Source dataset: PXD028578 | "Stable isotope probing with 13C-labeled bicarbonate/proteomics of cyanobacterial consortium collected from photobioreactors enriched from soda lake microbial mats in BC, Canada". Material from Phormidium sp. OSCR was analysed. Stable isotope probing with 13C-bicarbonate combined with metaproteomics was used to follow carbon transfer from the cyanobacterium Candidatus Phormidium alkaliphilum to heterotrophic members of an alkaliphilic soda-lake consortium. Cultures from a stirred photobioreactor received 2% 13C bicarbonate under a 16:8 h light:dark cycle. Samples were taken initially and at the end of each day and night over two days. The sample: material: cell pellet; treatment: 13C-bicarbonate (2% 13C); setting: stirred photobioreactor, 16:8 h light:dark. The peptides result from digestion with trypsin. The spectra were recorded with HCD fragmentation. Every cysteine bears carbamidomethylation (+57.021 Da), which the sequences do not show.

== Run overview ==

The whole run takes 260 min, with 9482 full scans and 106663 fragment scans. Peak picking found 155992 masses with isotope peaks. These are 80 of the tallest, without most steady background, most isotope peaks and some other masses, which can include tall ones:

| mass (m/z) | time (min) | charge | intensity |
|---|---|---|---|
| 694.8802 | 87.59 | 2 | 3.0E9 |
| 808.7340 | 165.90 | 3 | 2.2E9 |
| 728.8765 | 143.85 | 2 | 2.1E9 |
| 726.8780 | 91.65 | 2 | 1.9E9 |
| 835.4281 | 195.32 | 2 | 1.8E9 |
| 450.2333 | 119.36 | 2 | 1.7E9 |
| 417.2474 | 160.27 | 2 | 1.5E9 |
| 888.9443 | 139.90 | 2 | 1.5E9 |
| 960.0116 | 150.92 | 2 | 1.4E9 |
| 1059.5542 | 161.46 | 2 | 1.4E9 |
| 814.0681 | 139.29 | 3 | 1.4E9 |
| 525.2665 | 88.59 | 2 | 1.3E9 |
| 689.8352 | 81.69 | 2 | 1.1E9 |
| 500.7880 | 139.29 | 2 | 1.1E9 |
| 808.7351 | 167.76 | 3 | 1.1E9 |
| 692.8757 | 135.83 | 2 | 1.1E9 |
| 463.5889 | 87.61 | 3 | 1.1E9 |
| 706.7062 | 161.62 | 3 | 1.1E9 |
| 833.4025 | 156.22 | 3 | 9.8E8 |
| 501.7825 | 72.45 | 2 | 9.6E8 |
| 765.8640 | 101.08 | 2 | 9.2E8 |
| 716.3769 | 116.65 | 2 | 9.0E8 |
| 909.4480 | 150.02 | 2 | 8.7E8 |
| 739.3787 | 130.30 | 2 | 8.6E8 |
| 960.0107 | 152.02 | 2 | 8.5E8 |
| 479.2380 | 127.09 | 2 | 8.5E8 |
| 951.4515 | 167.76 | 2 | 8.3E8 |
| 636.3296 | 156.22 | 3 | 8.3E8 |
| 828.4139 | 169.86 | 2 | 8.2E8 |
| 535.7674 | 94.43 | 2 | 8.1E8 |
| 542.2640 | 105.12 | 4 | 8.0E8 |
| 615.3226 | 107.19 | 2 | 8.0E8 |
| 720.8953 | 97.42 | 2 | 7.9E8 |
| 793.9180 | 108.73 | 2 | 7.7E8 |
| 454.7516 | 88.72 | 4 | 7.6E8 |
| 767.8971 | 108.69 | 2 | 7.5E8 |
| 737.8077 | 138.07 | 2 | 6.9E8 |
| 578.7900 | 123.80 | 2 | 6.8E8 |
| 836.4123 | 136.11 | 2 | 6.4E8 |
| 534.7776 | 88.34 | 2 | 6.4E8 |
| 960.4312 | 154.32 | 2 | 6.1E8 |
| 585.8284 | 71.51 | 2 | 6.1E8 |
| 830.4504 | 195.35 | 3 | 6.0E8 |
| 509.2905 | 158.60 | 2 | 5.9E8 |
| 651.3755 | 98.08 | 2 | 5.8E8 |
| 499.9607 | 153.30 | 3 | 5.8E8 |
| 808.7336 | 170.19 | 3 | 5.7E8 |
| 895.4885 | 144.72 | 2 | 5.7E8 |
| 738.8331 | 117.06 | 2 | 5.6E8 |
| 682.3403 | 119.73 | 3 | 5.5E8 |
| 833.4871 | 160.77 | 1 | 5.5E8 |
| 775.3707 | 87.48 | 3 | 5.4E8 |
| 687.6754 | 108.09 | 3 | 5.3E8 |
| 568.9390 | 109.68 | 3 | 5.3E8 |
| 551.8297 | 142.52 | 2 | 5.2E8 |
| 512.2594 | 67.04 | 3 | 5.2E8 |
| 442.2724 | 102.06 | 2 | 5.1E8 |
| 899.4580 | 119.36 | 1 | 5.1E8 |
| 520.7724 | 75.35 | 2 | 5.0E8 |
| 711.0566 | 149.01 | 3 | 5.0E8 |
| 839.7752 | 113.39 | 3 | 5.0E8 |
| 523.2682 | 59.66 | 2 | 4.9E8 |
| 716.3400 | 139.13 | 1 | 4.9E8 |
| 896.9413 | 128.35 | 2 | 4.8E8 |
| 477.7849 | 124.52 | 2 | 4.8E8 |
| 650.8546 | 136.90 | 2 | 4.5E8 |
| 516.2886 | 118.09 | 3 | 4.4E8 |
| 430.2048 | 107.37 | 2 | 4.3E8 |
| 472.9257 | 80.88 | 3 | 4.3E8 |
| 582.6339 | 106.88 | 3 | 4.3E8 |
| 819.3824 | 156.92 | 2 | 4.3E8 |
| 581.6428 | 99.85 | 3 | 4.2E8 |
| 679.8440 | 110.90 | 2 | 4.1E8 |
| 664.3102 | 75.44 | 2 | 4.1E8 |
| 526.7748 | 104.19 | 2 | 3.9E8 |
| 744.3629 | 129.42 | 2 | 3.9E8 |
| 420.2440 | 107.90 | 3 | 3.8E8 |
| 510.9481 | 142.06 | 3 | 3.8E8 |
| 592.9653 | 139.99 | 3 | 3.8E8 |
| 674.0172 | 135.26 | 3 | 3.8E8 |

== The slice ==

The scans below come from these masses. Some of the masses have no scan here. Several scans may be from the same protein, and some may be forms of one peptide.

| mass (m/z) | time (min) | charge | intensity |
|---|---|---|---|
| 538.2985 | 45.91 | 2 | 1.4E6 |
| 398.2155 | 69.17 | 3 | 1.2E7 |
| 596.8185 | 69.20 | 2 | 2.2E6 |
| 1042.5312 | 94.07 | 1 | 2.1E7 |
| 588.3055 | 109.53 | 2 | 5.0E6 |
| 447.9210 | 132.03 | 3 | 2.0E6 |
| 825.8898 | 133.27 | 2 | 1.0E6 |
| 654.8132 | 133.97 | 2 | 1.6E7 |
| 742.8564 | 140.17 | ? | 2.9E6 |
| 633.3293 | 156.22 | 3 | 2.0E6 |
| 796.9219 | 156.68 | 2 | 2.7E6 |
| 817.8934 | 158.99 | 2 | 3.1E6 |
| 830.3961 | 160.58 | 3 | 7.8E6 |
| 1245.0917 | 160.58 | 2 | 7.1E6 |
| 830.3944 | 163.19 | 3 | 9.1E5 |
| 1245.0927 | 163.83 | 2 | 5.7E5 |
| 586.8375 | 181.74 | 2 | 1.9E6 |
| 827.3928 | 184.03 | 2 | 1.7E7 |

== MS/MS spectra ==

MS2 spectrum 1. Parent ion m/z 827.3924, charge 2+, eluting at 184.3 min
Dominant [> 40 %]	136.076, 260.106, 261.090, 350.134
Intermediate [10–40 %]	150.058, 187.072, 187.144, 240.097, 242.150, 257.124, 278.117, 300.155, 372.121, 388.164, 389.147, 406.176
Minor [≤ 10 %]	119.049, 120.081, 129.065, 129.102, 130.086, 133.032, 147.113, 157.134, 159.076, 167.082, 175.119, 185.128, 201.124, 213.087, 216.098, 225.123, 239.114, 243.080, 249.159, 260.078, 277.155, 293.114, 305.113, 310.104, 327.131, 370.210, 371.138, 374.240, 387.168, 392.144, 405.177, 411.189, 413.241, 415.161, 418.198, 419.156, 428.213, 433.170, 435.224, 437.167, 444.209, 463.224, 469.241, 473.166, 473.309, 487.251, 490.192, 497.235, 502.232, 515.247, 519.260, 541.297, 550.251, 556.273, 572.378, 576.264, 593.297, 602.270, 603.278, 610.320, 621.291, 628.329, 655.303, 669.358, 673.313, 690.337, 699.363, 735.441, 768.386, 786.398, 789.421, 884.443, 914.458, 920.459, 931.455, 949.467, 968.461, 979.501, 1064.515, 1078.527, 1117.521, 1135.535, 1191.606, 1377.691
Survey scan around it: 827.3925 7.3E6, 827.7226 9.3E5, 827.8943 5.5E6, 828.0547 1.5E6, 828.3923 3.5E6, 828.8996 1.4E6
Labelled peaks:
- y1+, 150.058
- y2+, 278.117
- y3+, 406.176
- y4+, 519.260
- b2+, 187.072
- b3+, 350.134
- b4+, 463.224
- b5+, 550.251
- b6+, 621.291
- b9+, 949.467
- b11+, 1135.535
- y2-H2O+, 260.106
- y2-NH3+, 261.090
- y3-H2O+, 388.164
- y3-NH3+, 389.147
- y4-NH3+, 502.232
- b6-H2O+, 603.278
- b9-H2O+, 931.455
- b11-H2O+, 1117.521
- a2+, 159.076
- a4+, 435.224
- a6+, 593.297
- internal-LDA, 300.155
- internal-LQQ, 370.210
- internal-LDAL, 413.241
- internal-QLDA, 428.213
- internal-SQLD, 444.209
- immonium Y, 136.076
Proposed peptides:
#1 GEYLSASQLDALQQM, probability 99%

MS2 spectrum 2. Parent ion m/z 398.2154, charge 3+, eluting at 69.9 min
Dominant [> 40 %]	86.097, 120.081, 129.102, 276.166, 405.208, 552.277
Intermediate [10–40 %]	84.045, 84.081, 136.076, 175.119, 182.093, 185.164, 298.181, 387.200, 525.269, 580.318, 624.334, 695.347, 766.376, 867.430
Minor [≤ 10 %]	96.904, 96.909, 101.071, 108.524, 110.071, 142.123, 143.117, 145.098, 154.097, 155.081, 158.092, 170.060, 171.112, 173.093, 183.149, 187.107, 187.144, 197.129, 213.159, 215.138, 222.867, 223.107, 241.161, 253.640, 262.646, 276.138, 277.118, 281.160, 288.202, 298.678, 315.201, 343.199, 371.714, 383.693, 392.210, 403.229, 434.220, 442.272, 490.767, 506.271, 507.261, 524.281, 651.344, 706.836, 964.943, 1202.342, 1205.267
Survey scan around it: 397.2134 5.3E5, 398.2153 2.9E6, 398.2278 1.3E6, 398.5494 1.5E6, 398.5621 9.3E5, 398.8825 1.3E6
Labelled peaks:
- y1+, 175.119
- y2+, 276.166
- y3+, 405.208
- y4+, 552.277
- y5+, 651.344
- y6+, 766.376
- y6++, 383.693
- y1-NH3+, 158.092
- y3-H2O+, 387.200
- b2-H2O+, 182.093
- b3-H2O+, 281.160
- b5-H2O+, 524.281
- b5-NH3+, 525.269
- b5-H2O++, 262.646
- b6-NH3+, 624.334
- a1+, 101.071
- prec-H2O+++, 392.210
- internal-AV-CO, 143.117
- internal-AV, 171.112
- internal-FE, 277.118
- internal-VKD, 343.199
- immonium E-H2O, 84.045
- immonium K-NH3, 84.081
- immonium F, 120.081
Proposed peptides:
#1 QAVKDVFETR, probability 99%

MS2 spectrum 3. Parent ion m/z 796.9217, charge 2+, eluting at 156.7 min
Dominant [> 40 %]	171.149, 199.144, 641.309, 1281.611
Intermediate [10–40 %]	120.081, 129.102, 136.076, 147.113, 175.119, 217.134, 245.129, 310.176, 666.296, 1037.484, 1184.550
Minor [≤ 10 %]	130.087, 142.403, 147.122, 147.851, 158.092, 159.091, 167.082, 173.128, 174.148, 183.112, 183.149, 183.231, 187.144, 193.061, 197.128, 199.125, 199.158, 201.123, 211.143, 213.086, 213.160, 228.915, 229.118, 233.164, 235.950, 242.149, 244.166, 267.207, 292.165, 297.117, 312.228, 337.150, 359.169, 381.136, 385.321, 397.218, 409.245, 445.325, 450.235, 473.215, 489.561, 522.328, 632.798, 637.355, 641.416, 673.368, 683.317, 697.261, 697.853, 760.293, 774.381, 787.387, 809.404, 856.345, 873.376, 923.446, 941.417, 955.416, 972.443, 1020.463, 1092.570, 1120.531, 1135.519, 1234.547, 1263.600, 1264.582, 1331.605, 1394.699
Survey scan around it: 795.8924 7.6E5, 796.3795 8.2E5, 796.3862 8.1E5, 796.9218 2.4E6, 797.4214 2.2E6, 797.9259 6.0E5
Labelled peaks:
- y1+, 147.113
- y2+, 310.176
- y3+, 409.245
- y4+, 522.328
- y5+, 637.355
- y7+, 809.404
- y8+, 923.446
- y9+, 1037.484
- y10+, 1184.550
- y11+, 1281.611
- y11++, 641.309
- y12+, 1394.699
- y12++, 697.853
- b2+, 199.144
- b3+, 312.228
- y1-H2O+, 129.102
- y1-NH3+, 130.087
- y2-H2O+, 292.165
- y9-NH3+, 1020.463
- y11-H2O+, 1263.600
- y11-NH3+, 1264.582
- y11-NH3++, 632.798
- a2+, 171.149
- internal-IP-CO, 183.149
- internal-DL-CO, 201.123
- internal-IP, 211.143
- internal-VI, 213.160
- internal-PF-CO, 217.134
- internal-DL, 229.118
- internal-PF, 245.129
- internal-PFN, 359.169
- internal-PFNN, 473.215
- immonium F, 120.081
- immonium Y, 136.076
Proposed peptides:
#1 VVIPFNNGDDLVYK, probability 99%

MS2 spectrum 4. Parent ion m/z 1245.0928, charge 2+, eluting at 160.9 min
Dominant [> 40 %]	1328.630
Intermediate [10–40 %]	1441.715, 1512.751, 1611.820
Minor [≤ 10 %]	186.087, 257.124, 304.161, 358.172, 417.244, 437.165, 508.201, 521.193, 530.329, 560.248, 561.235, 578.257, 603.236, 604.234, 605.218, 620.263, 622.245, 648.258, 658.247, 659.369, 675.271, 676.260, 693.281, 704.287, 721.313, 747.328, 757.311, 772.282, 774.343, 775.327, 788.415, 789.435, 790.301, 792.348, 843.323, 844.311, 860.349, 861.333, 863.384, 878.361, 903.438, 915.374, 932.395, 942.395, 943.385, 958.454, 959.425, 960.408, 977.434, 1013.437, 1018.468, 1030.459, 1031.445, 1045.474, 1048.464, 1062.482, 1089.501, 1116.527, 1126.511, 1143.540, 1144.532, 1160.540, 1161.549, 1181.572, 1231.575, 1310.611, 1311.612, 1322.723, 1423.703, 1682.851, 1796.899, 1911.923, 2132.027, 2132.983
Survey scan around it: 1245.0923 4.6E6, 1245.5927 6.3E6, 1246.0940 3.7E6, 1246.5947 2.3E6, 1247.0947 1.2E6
Labelled peaks:
- y2+, 304.161
- y3+, 417.244
- y4+, 530.329
- y5+, 659.369
- y6+, 788.415
- y7+, 903.438
- y8+, 1018.468
- y9+, 1089.501
- y10+, 1160.540
- y11+, 1231.575
- y12+, 1328.630
- y13+, 1441.715
- y14+, 1512.751
- y15+, 1611.820
- y16+, 1682.851
- y17+, 1796.899
- y18+, 1911.923
- y20+, 2132.027
- b2+, 186.087
- b3+, 257.124
- b4+, 358.172
- b6+, 578.257
- b7+, 693.281
- b9+, 878.361
- b10+, 977.434
- b11+, 1048.464
- b12+, 1161.549
- y12-H2O+, 1310.611
- y13-H2O+, 1423.703
- b6-H2O+, 560.248
- b6-NH3+, 561.235
- b7-H2O+, 675.271
- b7-NH3+, 676.260
- b8-NH3+, 790.301
- b9-H2O+, 860.349
- b9-NH3+, 861.333
- b10-H2O+, 959.425
- b10-NH3+, 960.408
- b11-H2O+, 1030.459
- b11-NH3+, 1031.445
- b12-H2O+, 1143.540
- b12-NH3+, 1144.532
- internal-TGYD, 437.165
- y12-H2O+ M+1, 1311.612
Proposed peptides:
#1 GQATGYDNAVALPAAADDEEIIRE, probability 99%

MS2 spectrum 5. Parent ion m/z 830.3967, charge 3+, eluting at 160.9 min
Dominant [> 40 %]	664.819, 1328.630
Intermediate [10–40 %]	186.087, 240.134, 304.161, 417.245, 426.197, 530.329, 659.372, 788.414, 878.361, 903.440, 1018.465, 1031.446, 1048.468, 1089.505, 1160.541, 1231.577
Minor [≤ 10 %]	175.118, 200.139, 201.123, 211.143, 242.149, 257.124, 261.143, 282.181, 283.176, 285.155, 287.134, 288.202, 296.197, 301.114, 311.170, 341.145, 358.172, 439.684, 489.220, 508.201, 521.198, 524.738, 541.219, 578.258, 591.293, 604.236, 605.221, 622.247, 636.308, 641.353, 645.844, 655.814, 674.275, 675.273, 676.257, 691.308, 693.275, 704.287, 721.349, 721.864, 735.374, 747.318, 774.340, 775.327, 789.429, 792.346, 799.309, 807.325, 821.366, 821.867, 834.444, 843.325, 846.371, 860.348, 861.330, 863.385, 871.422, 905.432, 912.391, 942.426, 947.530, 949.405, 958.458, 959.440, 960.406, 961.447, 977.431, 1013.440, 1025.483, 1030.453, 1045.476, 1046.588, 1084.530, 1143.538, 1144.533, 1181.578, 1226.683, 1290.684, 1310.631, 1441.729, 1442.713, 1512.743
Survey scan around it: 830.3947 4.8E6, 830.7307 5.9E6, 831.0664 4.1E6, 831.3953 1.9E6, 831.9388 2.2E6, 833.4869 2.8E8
The same neutral mass as scan 4, at another charge and at about the same time. Shared peaks include that scan's y6+, y7+, y8+, y9+, y10+, y11+, y12+ and y14+.
Labelled peaks:
- y2+, 304.161
- y3+, 417.245
- y4+, 530.329
- y5+, 659.372
- y6+, 788.414
- y7+, 903.440
- y8+, 1018.465
- y9+, 1089.505
- y10+, 1160.541
- y11+, 1231.577
- y12+, 1328.630
- y12++, 664.819
- y14+, 1512.743
- b2+, 186.087
- b3+, 257.124
- b4+, 358.172
- b6+, 578.258
- b8+, 807.325
- b9+, 878.361
- b10+, 977.431
- b11+, 1048.468
- y2-NH3+, 287.134
- y12-H2O+, 1310.631
- y12-H2O++, 655.814
- b4-NH3+, 341.145
- b7-H2O+, 675.273
- b7-NH3+, 676.257
- b9-H2O+, 860.348
- b9-NH3+, 861.330
- b10-NH3+, 960.406
- b11-H2O+, 1030.453
- b11-NH3+, 1031.446
- b12-H2O+, 1143.538
- b12-NH3+, 1144.533
- internal-LP, 211.143
- internal-PAA, 240.134
- internal-AVA, 242.149
- internal-ALP, 282.181
- internal-NAV, 285.155
- internal-DNA, 301.114
- internal-PAAA, 311.170
- internal-PAAAD, 426.197
Proposed peptides:
#1 GQATGYDNAVALPAAADDEEIIRE, probability 99%

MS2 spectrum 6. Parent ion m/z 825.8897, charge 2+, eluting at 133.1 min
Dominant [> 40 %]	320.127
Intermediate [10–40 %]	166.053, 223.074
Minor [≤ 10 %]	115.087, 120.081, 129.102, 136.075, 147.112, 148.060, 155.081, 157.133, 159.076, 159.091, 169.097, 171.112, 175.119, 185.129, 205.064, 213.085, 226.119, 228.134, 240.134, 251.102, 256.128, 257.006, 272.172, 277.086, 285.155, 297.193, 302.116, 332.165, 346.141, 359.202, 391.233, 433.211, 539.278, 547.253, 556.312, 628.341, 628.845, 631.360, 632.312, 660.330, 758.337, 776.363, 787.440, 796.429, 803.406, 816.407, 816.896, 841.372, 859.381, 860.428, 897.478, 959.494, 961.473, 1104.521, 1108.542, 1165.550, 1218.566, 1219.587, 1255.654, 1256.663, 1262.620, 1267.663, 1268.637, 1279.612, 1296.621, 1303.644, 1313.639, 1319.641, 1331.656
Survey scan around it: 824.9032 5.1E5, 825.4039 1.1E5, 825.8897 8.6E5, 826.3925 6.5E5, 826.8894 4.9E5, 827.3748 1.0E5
Labelled peaks:
- y1+, 166.053
- y2+, 223.074
- y3+, 320.127
- y4+, 433.211
- y5+, 547.253
- y6+, 660.330
- b10+, 1104.521
- b11+, 1218.566
- b12+, 1331.656
- y2-CH4SO+, 159.076
- y2-H2O+, 205.064
- y3-CH4SO+, 256.128
- y3-H2O+, 302.116
- b2-H2O+, 240.134
- b6-H2O+, 758.337
- b7-H2O+, 859.381
- b12-H2O+, 1313.639
- internal-PG, 155.081
- internal-GL, 171.112
- internal-LN, 228.134
- internal-M(ox)E, 277.086
- internal-GLN, 285.155
Proposed peptides:
#1 EKM(ox)EELTGGLNLPGM(ox), probability 99%

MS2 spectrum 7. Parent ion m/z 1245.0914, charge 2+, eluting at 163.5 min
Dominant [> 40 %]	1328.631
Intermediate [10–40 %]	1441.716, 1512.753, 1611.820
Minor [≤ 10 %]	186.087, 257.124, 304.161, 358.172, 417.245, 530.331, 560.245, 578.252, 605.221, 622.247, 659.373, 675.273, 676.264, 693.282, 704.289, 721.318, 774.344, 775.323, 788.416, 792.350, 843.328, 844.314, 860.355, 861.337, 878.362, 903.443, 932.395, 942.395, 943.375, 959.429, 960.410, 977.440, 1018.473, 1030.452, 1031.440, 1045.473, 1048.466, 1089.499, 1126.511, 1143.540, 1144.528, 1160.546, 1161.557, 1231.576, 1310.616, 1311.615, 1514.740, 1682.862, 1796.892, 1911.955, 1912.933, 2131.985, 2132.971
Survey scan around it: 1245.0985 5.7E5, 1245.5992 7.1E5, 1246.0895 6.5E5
The same neutral mass as scan 5, in a different charge state, but 3 min later. Recurring here: that scan's y6+, y7+, y8+, y9+, y10+, y11+, y12+ and y14+.
Labelled peaks:
- y2+, 304.161
- y3+, 417.245
- y4+, 530.331
- y5+, 659.373
- y6+, 788.416
- y7+, 903.443
- y8+, 1018.473
- y9+, 1089.499
- y10+, 1160.546
- y11+, 1231.576
- y12+, 1328.631
- y13+, 1441.716
- y14+, 1512.753
- y15+, 1611.820
- y16+, 1682.862
- y17+, 1796.892
- y18+, 1911.955
- y20+, 2131.985
- b2+, 186.087
- b3+, 257.124
- b4+, 358.172
- b6+, 578.252
- b7+, 693.282
- b9+, 878.362
- b10+, 977.440
- b11+, 1048.466
- b12+, 1161.557
- y12-H2O+, 1310.616
- b6-H2O+, 560.245
- b7-H2O+, 675.273
- b7-NH3+, 676.264
- b9-H2O+, 860.355
- b9-NH3+, 861.337
- b10-H2O+, 959.429
- b10-NH3+, 960.410
- b11-H2O+, 1030.452
- b11-NH3+, 1031.440
- b12-H2O+, 1143.540
- b12-NH3+, 1144.528
- b14-H2O+, 1311.615
- y20+ M+1, 2132.971
Proposed peptides:
#1 GQATGYDNAVALPAAADDEEIIRE, probability 99%

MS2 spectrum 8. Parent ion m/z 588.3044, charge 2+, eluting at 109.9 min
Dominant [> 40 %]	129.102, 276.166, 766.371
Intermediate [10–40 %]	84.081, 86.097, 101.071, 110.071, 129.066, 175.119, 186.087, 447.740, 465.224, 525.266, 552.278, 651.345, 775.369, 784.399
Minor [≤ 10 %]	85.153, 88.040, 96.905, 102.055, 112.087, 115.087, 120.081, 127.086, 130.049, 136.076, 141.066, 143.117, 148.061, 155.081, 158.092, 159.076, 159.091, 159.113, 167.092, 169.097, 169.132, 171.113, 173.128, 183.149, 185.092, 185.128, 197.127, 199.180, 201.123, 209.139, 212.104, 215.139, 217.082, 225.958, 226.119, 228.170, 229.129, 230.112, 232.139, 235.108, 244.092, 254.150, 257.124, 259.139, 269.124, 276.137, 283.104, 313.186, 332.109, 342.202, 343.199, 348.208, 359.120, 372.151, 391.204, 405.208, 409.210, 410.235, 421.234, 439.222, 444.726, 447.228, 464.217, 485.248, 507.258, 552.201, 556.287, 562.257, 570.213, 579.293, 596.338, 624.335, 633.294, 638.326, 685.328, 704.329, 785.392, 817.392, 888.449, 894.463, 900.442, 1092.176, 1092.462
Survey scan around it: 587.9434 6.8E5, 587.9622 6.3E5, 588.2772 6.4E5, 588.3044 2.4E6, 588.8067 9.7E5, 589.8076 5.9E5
Against scan 2, the neutral mass is about 17.03 Da lighter. The peaks in common include scan 2's y1+, y2+, y3+, y4+, y5+ and y6+.
Labelled peaks:
- y1+, 175.119
- y2+, 276.166
- y3+, 405.208
- y4+, 552.278
- y5+, 651.345
- y6+, 766.371
- y7+, 894.463
- y7++, 447.740
- b4+, 410.235
- b5+, 525.266
- b6+, 624.335
- b8+, 900.442
- y1-NH3+, 158.092
- y2-NH3+, 259.139
- y7-NH3++, 439.222
- b5-H2O+, 507.258
- a2+, 155.081
- a3+, 254.150
- a6+, 596.338
- prec-H2O++, 579.293
- internal-VKD, 343.199
- immonium K-NH3, 84.081
- immonium D, 88.040
- immonium Q, 101.071
- immonium E, 102.055
- immonium R-NH3, 112.087
- immonium F, 120.081
Proposed peptides:
#1 (pyro)-QAVKDVFETR, probability 99%

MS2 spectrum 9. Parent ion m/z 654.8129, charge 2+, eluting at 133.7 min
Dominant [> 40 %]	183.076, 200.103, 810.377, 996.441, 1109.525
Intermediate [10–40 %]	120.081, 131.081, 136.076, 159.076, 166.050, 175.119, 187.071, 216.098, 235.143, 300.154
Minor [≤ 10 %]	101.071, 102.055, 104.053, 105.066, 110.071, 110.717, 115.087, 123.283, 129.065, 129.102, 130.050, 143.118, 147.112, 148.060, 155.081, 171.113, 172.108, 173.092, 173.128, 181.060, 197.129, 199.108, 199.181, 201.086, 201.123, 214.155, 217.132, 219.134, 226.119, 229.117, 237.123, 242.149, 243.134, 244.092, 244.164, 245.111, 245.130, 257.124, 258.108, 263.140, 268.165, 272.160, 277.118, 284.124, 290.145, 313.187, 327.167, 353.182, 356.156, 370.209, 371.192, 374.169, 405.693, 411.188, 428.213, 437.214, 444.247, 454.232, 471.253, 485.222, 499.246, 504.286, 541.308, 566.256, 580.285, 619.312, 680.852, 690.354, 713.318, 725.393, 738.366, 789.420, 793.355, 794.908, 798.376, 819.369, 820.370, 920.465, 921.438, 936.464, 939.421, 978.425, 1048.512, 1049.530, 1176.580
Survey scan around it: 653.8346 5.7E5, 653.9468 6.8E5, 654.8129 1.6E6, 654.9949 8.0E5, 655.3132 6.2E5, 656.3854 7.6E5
Labelled peaks:
- y1+, 175.119
- y2+, 290.145
- y3+, 437.214
- y4+, 566.256
- y5+, 713.318
- y6+, 810.377
- y6++, 405.693
- y7+, 939.421
- y8+, 996.441
- y9+, 1109.525
- b2+, 200.103
- b3+, 313.187
- b4+, 370.209
- b5+, 499.246
- y6-NH3+, 793.355
- y8-H2O+, 978.425
- b2-NH3+, 183.076
- b4-NH3+, 353.182
- a2+, 172.108
- a5+, 471.253
- internal-LG-CO, 143.118
- internal-GE-CO, 159.076
- internal-LG, 171.113
- internal-GE, 187.071
- internal-QL-CO, 214.155
- internal-PF-CO, 217.132
- internal-QL, 242.149
- internal-PF, 245.130
- internal-FE, 277.118
- internal-GEP, 284.124
- internal-LGE, 300.154
- internal-EPF, 374.169
- internal-QLGE, 428.213
- immonium Q, 101.071
- immonium E, 102.055
- immonium F, 120.081
Proposed peptides:
#1 AQLGEPFEFDR, probability 99%

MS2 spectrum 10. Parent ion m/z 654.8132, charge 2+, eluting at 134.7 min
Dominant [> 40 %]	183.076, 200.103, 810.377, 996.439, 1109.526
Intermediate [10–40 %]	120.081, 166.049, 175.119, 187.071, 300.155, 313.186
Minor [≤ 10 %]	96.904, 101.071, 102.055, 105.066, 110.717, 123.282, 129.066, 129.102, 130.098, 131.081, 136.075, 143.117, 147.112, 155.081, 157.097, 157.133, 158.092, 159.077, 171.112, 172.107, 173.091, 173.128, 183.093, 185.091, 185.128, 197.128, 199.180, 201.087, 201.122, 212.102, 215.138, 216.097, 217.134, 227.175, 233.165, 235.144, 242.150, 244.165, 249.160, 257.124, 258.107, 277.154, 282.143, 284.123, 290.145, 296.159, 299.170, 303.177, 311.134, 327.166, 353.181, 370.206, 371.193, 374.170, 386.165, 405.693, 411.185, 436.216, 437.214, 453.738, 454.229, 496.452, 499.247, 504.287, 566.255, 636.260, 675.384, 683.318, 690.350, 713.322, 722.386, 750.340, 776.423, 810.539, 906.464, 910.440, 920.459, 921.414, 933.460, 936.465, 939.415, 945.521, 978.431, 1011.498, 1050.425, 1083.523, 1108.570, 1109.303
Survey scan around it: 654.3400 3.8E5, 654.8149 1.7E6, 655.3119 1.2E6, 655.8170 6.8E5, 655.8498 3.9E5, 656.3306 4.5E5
The same precursor as scan 9. The peaks in common include scan 9's y3+, y4+, y5+, y6+, y6++, y7+, y8+ and y9+.
Labelled peaks:
- y1+, 175.119
- y2+, 290.145
- y3+, 437.214
- y4+, 566.255
- y5+, 713.322
- y6+, 810.377
- y6++, 405.693
- y7+, 939.415
- y8+, 996.439
- y9+, 1109.526
- b2+, 200.103
- b3+, 313.186
- b4+, 370.206
- b5+, 499.247
- y1-NH3+, 158.092
- y7-H2O+, 921.414
- y8-H2O+, 978.431
- b2-NH3+, 183.076
- b3-NH3+, 296.159
- b4-NH3+, 353.181
- a2+, 172.107
- internal-LG-CO, 143.117
- internal-GE-CO, 159.077
- internal-LG, 171.112
- internal-GE, 187.071
- internal-QL, 242.150
- internal-LGE-H2O, 282.143
- internal-GEP, 284.123
- internal-QLG, 299.170
- internal-LGE, 300.155
- internal-EPF, 374.170
- immonium Q, 101.071
- immonium E, 102.055
- immonium F, 120.081
Proposed peptides:
#1 AQLGEPFEFDR, probability 99%

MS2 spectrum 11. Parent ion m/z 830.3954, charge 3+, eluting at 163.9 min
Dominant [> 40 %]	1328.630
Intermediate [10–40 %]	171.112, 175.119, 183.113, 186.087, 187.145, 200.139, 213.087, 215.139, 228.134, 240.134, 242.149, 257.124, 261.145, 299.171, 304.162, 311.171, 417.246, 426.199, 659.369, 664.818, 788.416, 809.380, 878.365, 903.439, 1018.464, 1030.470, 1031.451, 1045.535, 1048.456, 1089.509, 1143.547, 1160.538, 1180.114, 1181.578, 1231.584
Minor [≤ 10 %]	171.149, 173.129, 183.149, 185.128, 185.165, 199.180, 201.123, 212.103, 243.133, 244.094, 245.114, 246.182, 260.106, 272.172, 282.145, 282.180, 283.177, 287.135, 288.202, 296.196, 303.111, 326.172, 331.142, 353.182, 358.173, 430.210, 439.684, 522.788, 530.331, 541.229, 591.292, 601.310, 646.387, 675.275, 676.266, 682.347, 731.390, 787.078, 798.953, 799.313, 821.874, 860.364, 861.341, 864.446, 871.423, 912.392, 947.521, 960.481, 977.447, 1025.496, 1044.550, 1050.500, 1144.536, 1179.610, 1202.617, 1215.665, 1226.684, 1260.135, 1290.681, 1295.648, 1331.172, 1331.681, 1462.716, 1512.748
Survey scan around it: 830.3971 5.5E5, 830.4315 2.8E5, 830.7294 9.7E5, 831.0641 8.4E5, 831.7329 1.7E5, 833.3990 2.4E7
The same neutral mass as scan 7, in a different charge state and at about the same time. The peaks in common include scan 7's y6+, y7+, y8+, y9+, y10+, y11+, y12+ and y14+.
Labelled peaks:
- y2+, 304.162
- y3+, 417.246
- y4+, 530.331
- y5+, 659.369
- y6+, 788.416
- y7+, 903.439
- y8+, 1018.464
- y9+, 1089.509
- y10+, 1160.538
- y11+, 1231.584
- y12+, 1328.630
- y12++, 664.818
- y14+, 1512.748
- b2+, 186.087
- b3+, 257.124
- b4+, 358.173
- b9+, 878.365
- b10+, 977.447
- b11+, 1048.456
- y2-NH3+, 287.135
- b7-H2O+, 675.275
- b7-NH3+, 676.266
- b9-H2O+, 860.364
- b9-NH3+, 861.341
- b11-H2O+, 1030.470
- b11-NH3+, 1031.451
- b12-H2O+, 1143.547
- b12-NH3+, 1144.536
- internal-AV, 171.112
- internal-AL, 185.128
- internal-EI-CO, 215.139
- internal-PAA, 240.134
- internal-AVA, 242.149
- internal-EI, 243.133
- internal-ALP, 282.180
- internal-PAAA, 311.171
- internal-PAAAD, 426.199
Proposed peptides:
#1 GQATGYDNAVALPAAADDEEIIRE, probability 99%

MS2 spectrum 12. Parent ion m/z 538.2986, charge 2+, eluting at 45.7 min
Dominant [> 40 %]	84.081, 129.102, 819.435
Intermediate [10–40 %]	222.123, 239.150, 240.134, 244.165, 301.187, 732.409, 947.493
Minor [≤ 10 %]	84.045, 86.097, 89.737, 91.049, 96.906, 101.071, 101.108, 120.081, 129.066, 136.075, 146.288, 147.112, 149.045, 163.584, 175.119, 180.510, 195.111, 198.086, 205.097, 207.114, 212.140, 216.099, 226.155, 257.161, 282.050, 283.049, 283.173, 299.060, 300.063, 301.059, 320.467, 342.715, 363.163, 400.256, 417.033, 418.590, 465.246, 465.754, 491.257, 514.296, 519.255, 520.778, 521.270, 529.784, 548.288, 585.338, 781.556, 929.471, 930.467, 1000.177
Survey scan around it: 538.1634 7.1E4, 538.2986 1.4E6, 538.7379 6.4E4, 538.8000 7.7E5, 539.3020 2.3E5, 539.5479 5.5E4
Labelled peaks:
- y1+, 147.112
- y2+, 244.165
- y3+, 301.187
- y4+, 400.256
- y5+, 514.296
- y6+, 585.338
- y7+, 732.409
- y8+, 819.435
- y9+, 947.493
- b2+, 257.161
- b4+, 491.257
- b9+, 929.471
- b9++, 465.246
- y1-H2O+, 129.102
- y2-H2O+, 226.155
- y9-NH3+, 930.467
- b2-H2O+, 239.150
- b2-NH3+, 240.134
- a1+, 101.108
- prec-NH3++, 529.784
- internal-QS-H2O, 198.086
- internal-QS, 216.099
- internal-QSF, 363.163
- immonium Q-NH3, 84.045
- immonium K-NH3, 84.081
- immonium Q, 101.071
- immonium F, 120.081
Proposed peptides:
#1 KQSFANVGPK, probability 99%

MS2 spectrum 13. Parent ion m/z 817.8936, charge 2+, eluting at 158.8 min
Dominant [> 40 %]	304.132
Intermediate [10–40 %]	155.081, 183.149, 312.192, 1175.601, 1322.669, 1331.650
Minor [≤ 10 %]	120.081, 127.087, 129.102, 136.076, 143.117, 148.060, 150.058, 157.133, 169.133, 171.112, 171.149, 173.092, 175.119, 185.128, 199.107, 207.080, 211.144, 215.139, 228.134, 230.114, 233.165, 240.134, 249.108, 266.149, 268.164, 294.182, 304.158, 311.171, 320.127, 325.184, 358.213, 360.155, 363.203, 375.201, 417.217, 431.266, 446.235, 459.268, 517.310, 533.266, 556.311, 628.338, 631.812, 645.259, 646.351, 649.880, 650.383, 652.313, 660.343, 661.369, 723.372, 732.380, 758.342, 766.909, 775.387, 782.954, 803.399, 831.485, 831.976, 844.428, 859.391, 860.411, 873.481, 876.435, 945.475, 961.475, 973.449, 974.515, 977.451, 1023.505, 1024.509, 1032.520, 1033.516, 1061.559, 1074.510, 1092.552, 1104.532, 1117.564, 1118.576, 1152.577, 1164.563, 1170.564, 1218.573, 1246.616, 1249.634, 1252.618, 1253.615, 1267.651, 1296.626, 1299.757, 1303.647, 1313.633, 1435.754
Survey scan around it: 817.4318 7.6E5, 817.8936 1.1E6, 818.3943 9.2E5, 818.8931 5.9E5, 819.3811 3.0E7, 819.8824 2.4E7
Compared with scan 6, this peptide measures about 15.99 Da lighter. The peaks in common include scan 6's b10+, b11+ and b12+. Moved by the same mass: that scan's y1+ to 150.058, y2+ to 207.080, y3+ to 304.132, y4+ to 417.217.
Labelled peaks:
- y1+, 150.058
- y2+, 207.080
- y3+, 304.132
- y4+, 417.217
- b10+, 1104.532
- b11+, 1218.573
- b12+, 1331.650
- b2-H2O+, 240.134
- b5-H2O+, 645.259
- b6-H2O+, 758.342
- b7-H2O+, 859.391
- b12-CH4SO+, 1267.651
- b12-H2O+, 1313.633
- a12+, 1303.647
- internal-GGL, 228.134
- internal-LPG, 268.164
Proposed peptides:
#1 EKM(ox)EELTGGLNLPGM, probability 90%

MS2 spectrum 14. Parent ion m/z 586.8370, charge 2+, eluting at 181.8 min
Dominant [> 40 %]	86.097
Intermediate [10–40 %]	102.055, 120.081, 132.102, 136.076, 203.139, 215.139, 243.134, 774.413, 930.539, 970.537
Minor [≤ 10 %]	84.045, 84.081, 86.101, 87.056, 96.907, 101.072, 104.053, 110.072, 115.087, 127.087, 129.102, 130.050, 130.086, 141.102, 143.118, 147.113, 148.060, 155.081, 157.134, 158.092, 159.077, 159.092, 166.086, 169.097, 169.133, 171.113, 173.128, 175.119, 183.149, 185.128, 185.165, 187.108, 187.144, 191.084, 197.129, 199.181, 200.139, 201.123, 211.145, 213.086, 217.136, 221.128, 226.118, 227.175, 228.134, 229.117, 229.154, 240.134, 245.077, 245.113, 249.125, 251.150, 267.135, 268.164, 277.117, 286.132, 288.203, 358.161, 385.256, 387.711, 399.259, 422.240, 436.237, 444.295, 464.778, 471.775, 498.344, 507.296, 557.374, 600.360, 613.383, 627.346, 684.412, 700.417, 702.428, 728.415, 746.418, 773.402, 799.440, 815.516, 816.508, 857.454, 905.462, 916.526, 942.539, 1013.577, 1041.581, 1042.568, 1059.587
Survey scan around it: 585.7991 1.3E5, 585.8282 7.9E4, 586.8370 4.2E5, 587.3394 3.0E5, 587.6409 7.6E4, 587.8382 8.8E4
Labelled peaks:
- y1+, 132.102
- y2+, 203.139
- y4+, 399.259
- y6+, 702.428
- y7+, 815.516
- y8+, 930.539
- y9+, 1059.587
- b2+, 243.134
- b3+, 358.161
- b5+, 627.346
- b6+, 774.413
- b6++, 387.711
- b7++, 436.237
- b8+, 970.537
- b9+, 1041.581
- y2-H2O+, 185.128
- a2+, 215.139
- a6+, 746.418
- a8+, 942.539
- a9+, 1013.577
- internal-VA-CO, 143.118
- internal-PV-CO, 169.133
- internal-VA, 171.113
- internal-PV, 197.129
- internal-DI-CO, 201.123
- internal-DI, 229.117
- internal-ED, 245.077
- internal-PVA, 268.164
- immonium E-H2O, 84.045
- immonium L/I, 86.097
- immonium E, 102.055
- immonium F, 120.081
Proposed peptides:
#1 LEDIRFPVAL, probability 99%

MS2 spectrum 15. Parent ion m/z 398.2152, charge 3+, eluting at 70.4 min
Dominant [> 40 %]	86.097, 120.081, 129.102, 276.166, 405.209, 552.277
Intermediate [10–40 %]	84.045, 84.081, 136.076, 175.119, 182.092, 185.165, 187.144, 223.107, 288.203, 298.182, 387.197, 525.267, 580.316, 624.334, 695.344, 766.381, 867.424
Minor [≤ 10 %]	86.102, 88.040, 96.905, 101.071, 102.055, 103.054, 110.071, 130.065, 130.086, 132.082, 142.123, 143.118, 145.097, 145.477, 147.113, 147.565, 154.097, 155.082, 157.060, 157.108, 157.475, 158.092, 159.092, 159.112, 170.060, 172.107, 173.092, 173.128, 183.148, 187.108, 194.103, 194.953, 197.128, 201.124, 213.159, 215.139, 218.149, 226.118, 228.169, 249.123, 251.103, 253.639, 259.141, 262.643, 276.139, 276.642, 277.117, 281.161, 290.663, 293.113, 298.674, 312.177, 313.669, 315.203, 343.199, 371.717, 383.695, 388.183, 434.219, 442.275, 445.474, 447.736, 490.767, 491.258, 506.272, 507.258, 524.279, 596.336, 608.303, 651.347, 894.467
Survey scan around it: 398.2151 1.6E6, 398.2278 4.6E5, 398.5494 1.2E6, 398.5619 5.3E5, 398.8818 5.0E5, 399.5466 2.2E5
The same precursor as scan 2. Shared peaks include scan 2's y1+, y2+, y3+, y4+ and y5+.
Labelled peaks:
- y1+, 175.119
- y2+, 276.166
- y3+, 405.209
- y4+, 552.277
- y4++, 276.642
- y5+, 651.347
- y7+, 894.467
- y7++, 447.736
- y1-H2O+, 157.108
- y1-NH3+, 158.092
- y2-NH3+, 259.141
- y3-H2O+, 387.197
- y3-NH3+, 388.183
- y3-H2O++, 194.103
- b2-H2O+, 182.092
- b3-H2O+, 281.161
- b5-H2O+, 524.279
- b5-NH3+, 525.267
- b5-H2O++, 262.643
- b6-NH3+, 624.334
- b6-H2O++, 312.177
- a1+, 101.071
- a2+, 172.107
- internal-VK, 228.169
- internal-FE-CO, 249.123
- internal-FE, 277.117
- internal-VKD, 343.199
- immonium E-H2O, 84.045
- immonium K-NH3, 84.081
- immonium D, 88.040
- immonium E, 102.055
- immonium F, 120.081
Proposed peptides:
#1 QAVKDVFETR, probability 99%

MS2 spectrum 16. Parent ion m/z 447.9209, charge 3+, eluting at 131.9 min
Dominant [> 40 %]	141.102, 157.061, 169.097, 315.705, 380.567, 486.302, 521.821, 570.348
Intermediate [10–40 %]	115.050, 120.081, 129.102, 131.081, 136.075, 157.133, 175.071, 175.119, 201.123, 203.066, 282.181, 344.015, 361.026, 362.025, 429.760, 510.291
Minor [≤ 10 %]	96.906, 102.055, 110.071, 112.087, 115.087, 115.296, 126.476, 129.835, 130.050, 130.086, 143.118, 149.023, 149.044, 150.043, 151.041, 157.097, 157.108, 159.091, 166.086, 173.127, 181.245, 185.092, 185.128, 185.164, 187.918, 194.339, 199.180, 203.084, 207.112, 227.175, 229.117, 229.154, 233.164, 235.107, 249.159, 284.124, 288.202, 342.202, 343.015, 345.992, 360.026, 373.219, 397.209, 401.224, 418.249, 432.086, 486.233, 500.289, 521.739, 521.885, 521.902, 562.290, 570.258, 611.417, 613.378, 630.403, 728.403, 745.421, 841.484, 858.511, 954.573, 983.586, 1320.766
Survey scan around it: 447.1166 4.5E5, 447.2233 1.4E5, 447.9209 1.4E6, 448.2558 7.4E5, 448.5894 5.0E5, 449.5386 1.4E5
Labelled peaks:
- y1+, 175.119
- y3+, 418.249
- y5+, 630.403
- y5++, 315.705
- y6++, 373.219
- y7+, 858.511
- y7++, 429.760
- y8++, 486.302
- y9++, 521.821
- y10++, 570.348
- y10+++, 380.567
- b2+, 203.066
- y1-H2O+, 157.108
- y3-NH3+, 401.224
- y4-NH3+, 500.289
- y5-NH3+, 613.378
- y6-NH3+, 728.403
- y7-NH3+, 841.484
- y8-NH3+, 954.573
- a2+, 175.071
- internal-PA-CO, 141.102
- internal-AI-CO, 157.133
- internal-PA, 169.097
- internal-AI, 185.128
- internal-IL-CO, 199.180
- internal-LD-CO, 201.123
- internal-IL, 227.175
- internal-LD, 229.117
- internal-PAI, 282.181
- internal-DPA, 284.124
- internal-ILD, 342.202
- internal-DPAI, 397.209
- internal-PAILD, 510.291
- immonium R-NH3, 112.087
Proposed peptides:
#1 SDPAILDLVSRR, probability 99%

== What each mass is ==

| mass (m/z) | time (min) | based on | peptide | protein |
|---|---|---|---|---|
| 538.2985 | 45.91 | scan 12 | KQSFANVGPK | - |
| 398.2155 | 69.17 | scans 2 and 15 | QAVKDVFETR | - |
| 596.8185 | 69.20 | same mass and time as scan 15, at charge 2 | QAVKDVFETR | - |
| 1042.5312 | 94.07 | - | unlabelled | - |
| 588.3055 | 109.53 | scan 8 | (pyro)-QAVKDVFETR | - |
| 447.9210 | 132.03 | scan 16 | SDPAILDLVSRR | - |
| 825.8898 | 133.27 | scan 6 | EKM(ox)EELTGGLNLPGM(ox) | - |
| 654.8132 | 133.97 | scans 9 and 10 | AQLGEPFEFDR | psbB |
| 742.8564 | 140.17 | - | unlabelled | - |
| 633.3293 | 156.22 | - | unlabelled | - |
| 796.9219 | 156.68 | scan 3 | VVIPFNNGDDLVYK | - |
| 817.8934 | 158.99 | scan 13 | EKM(ox)EELTGGLNLPGM | - |
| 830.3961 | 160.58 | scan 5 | GQATGYDNAVALPAAADDEEIIRE | - |
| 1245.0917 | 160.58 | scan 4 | GQATGYDNAVALPAAADDEEIIRE | - |
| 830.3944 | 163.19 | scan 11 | GQATGYDNAVALPAAADDEEIIRE | - |
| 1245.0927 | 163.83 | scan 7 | GQATGYDNAVALPAAADDEEIIRE | - |
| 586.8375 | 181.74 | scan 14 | LEDIRFPVAL | - |
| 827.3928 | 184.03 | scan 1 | GEYLSASQLDALQQM | - |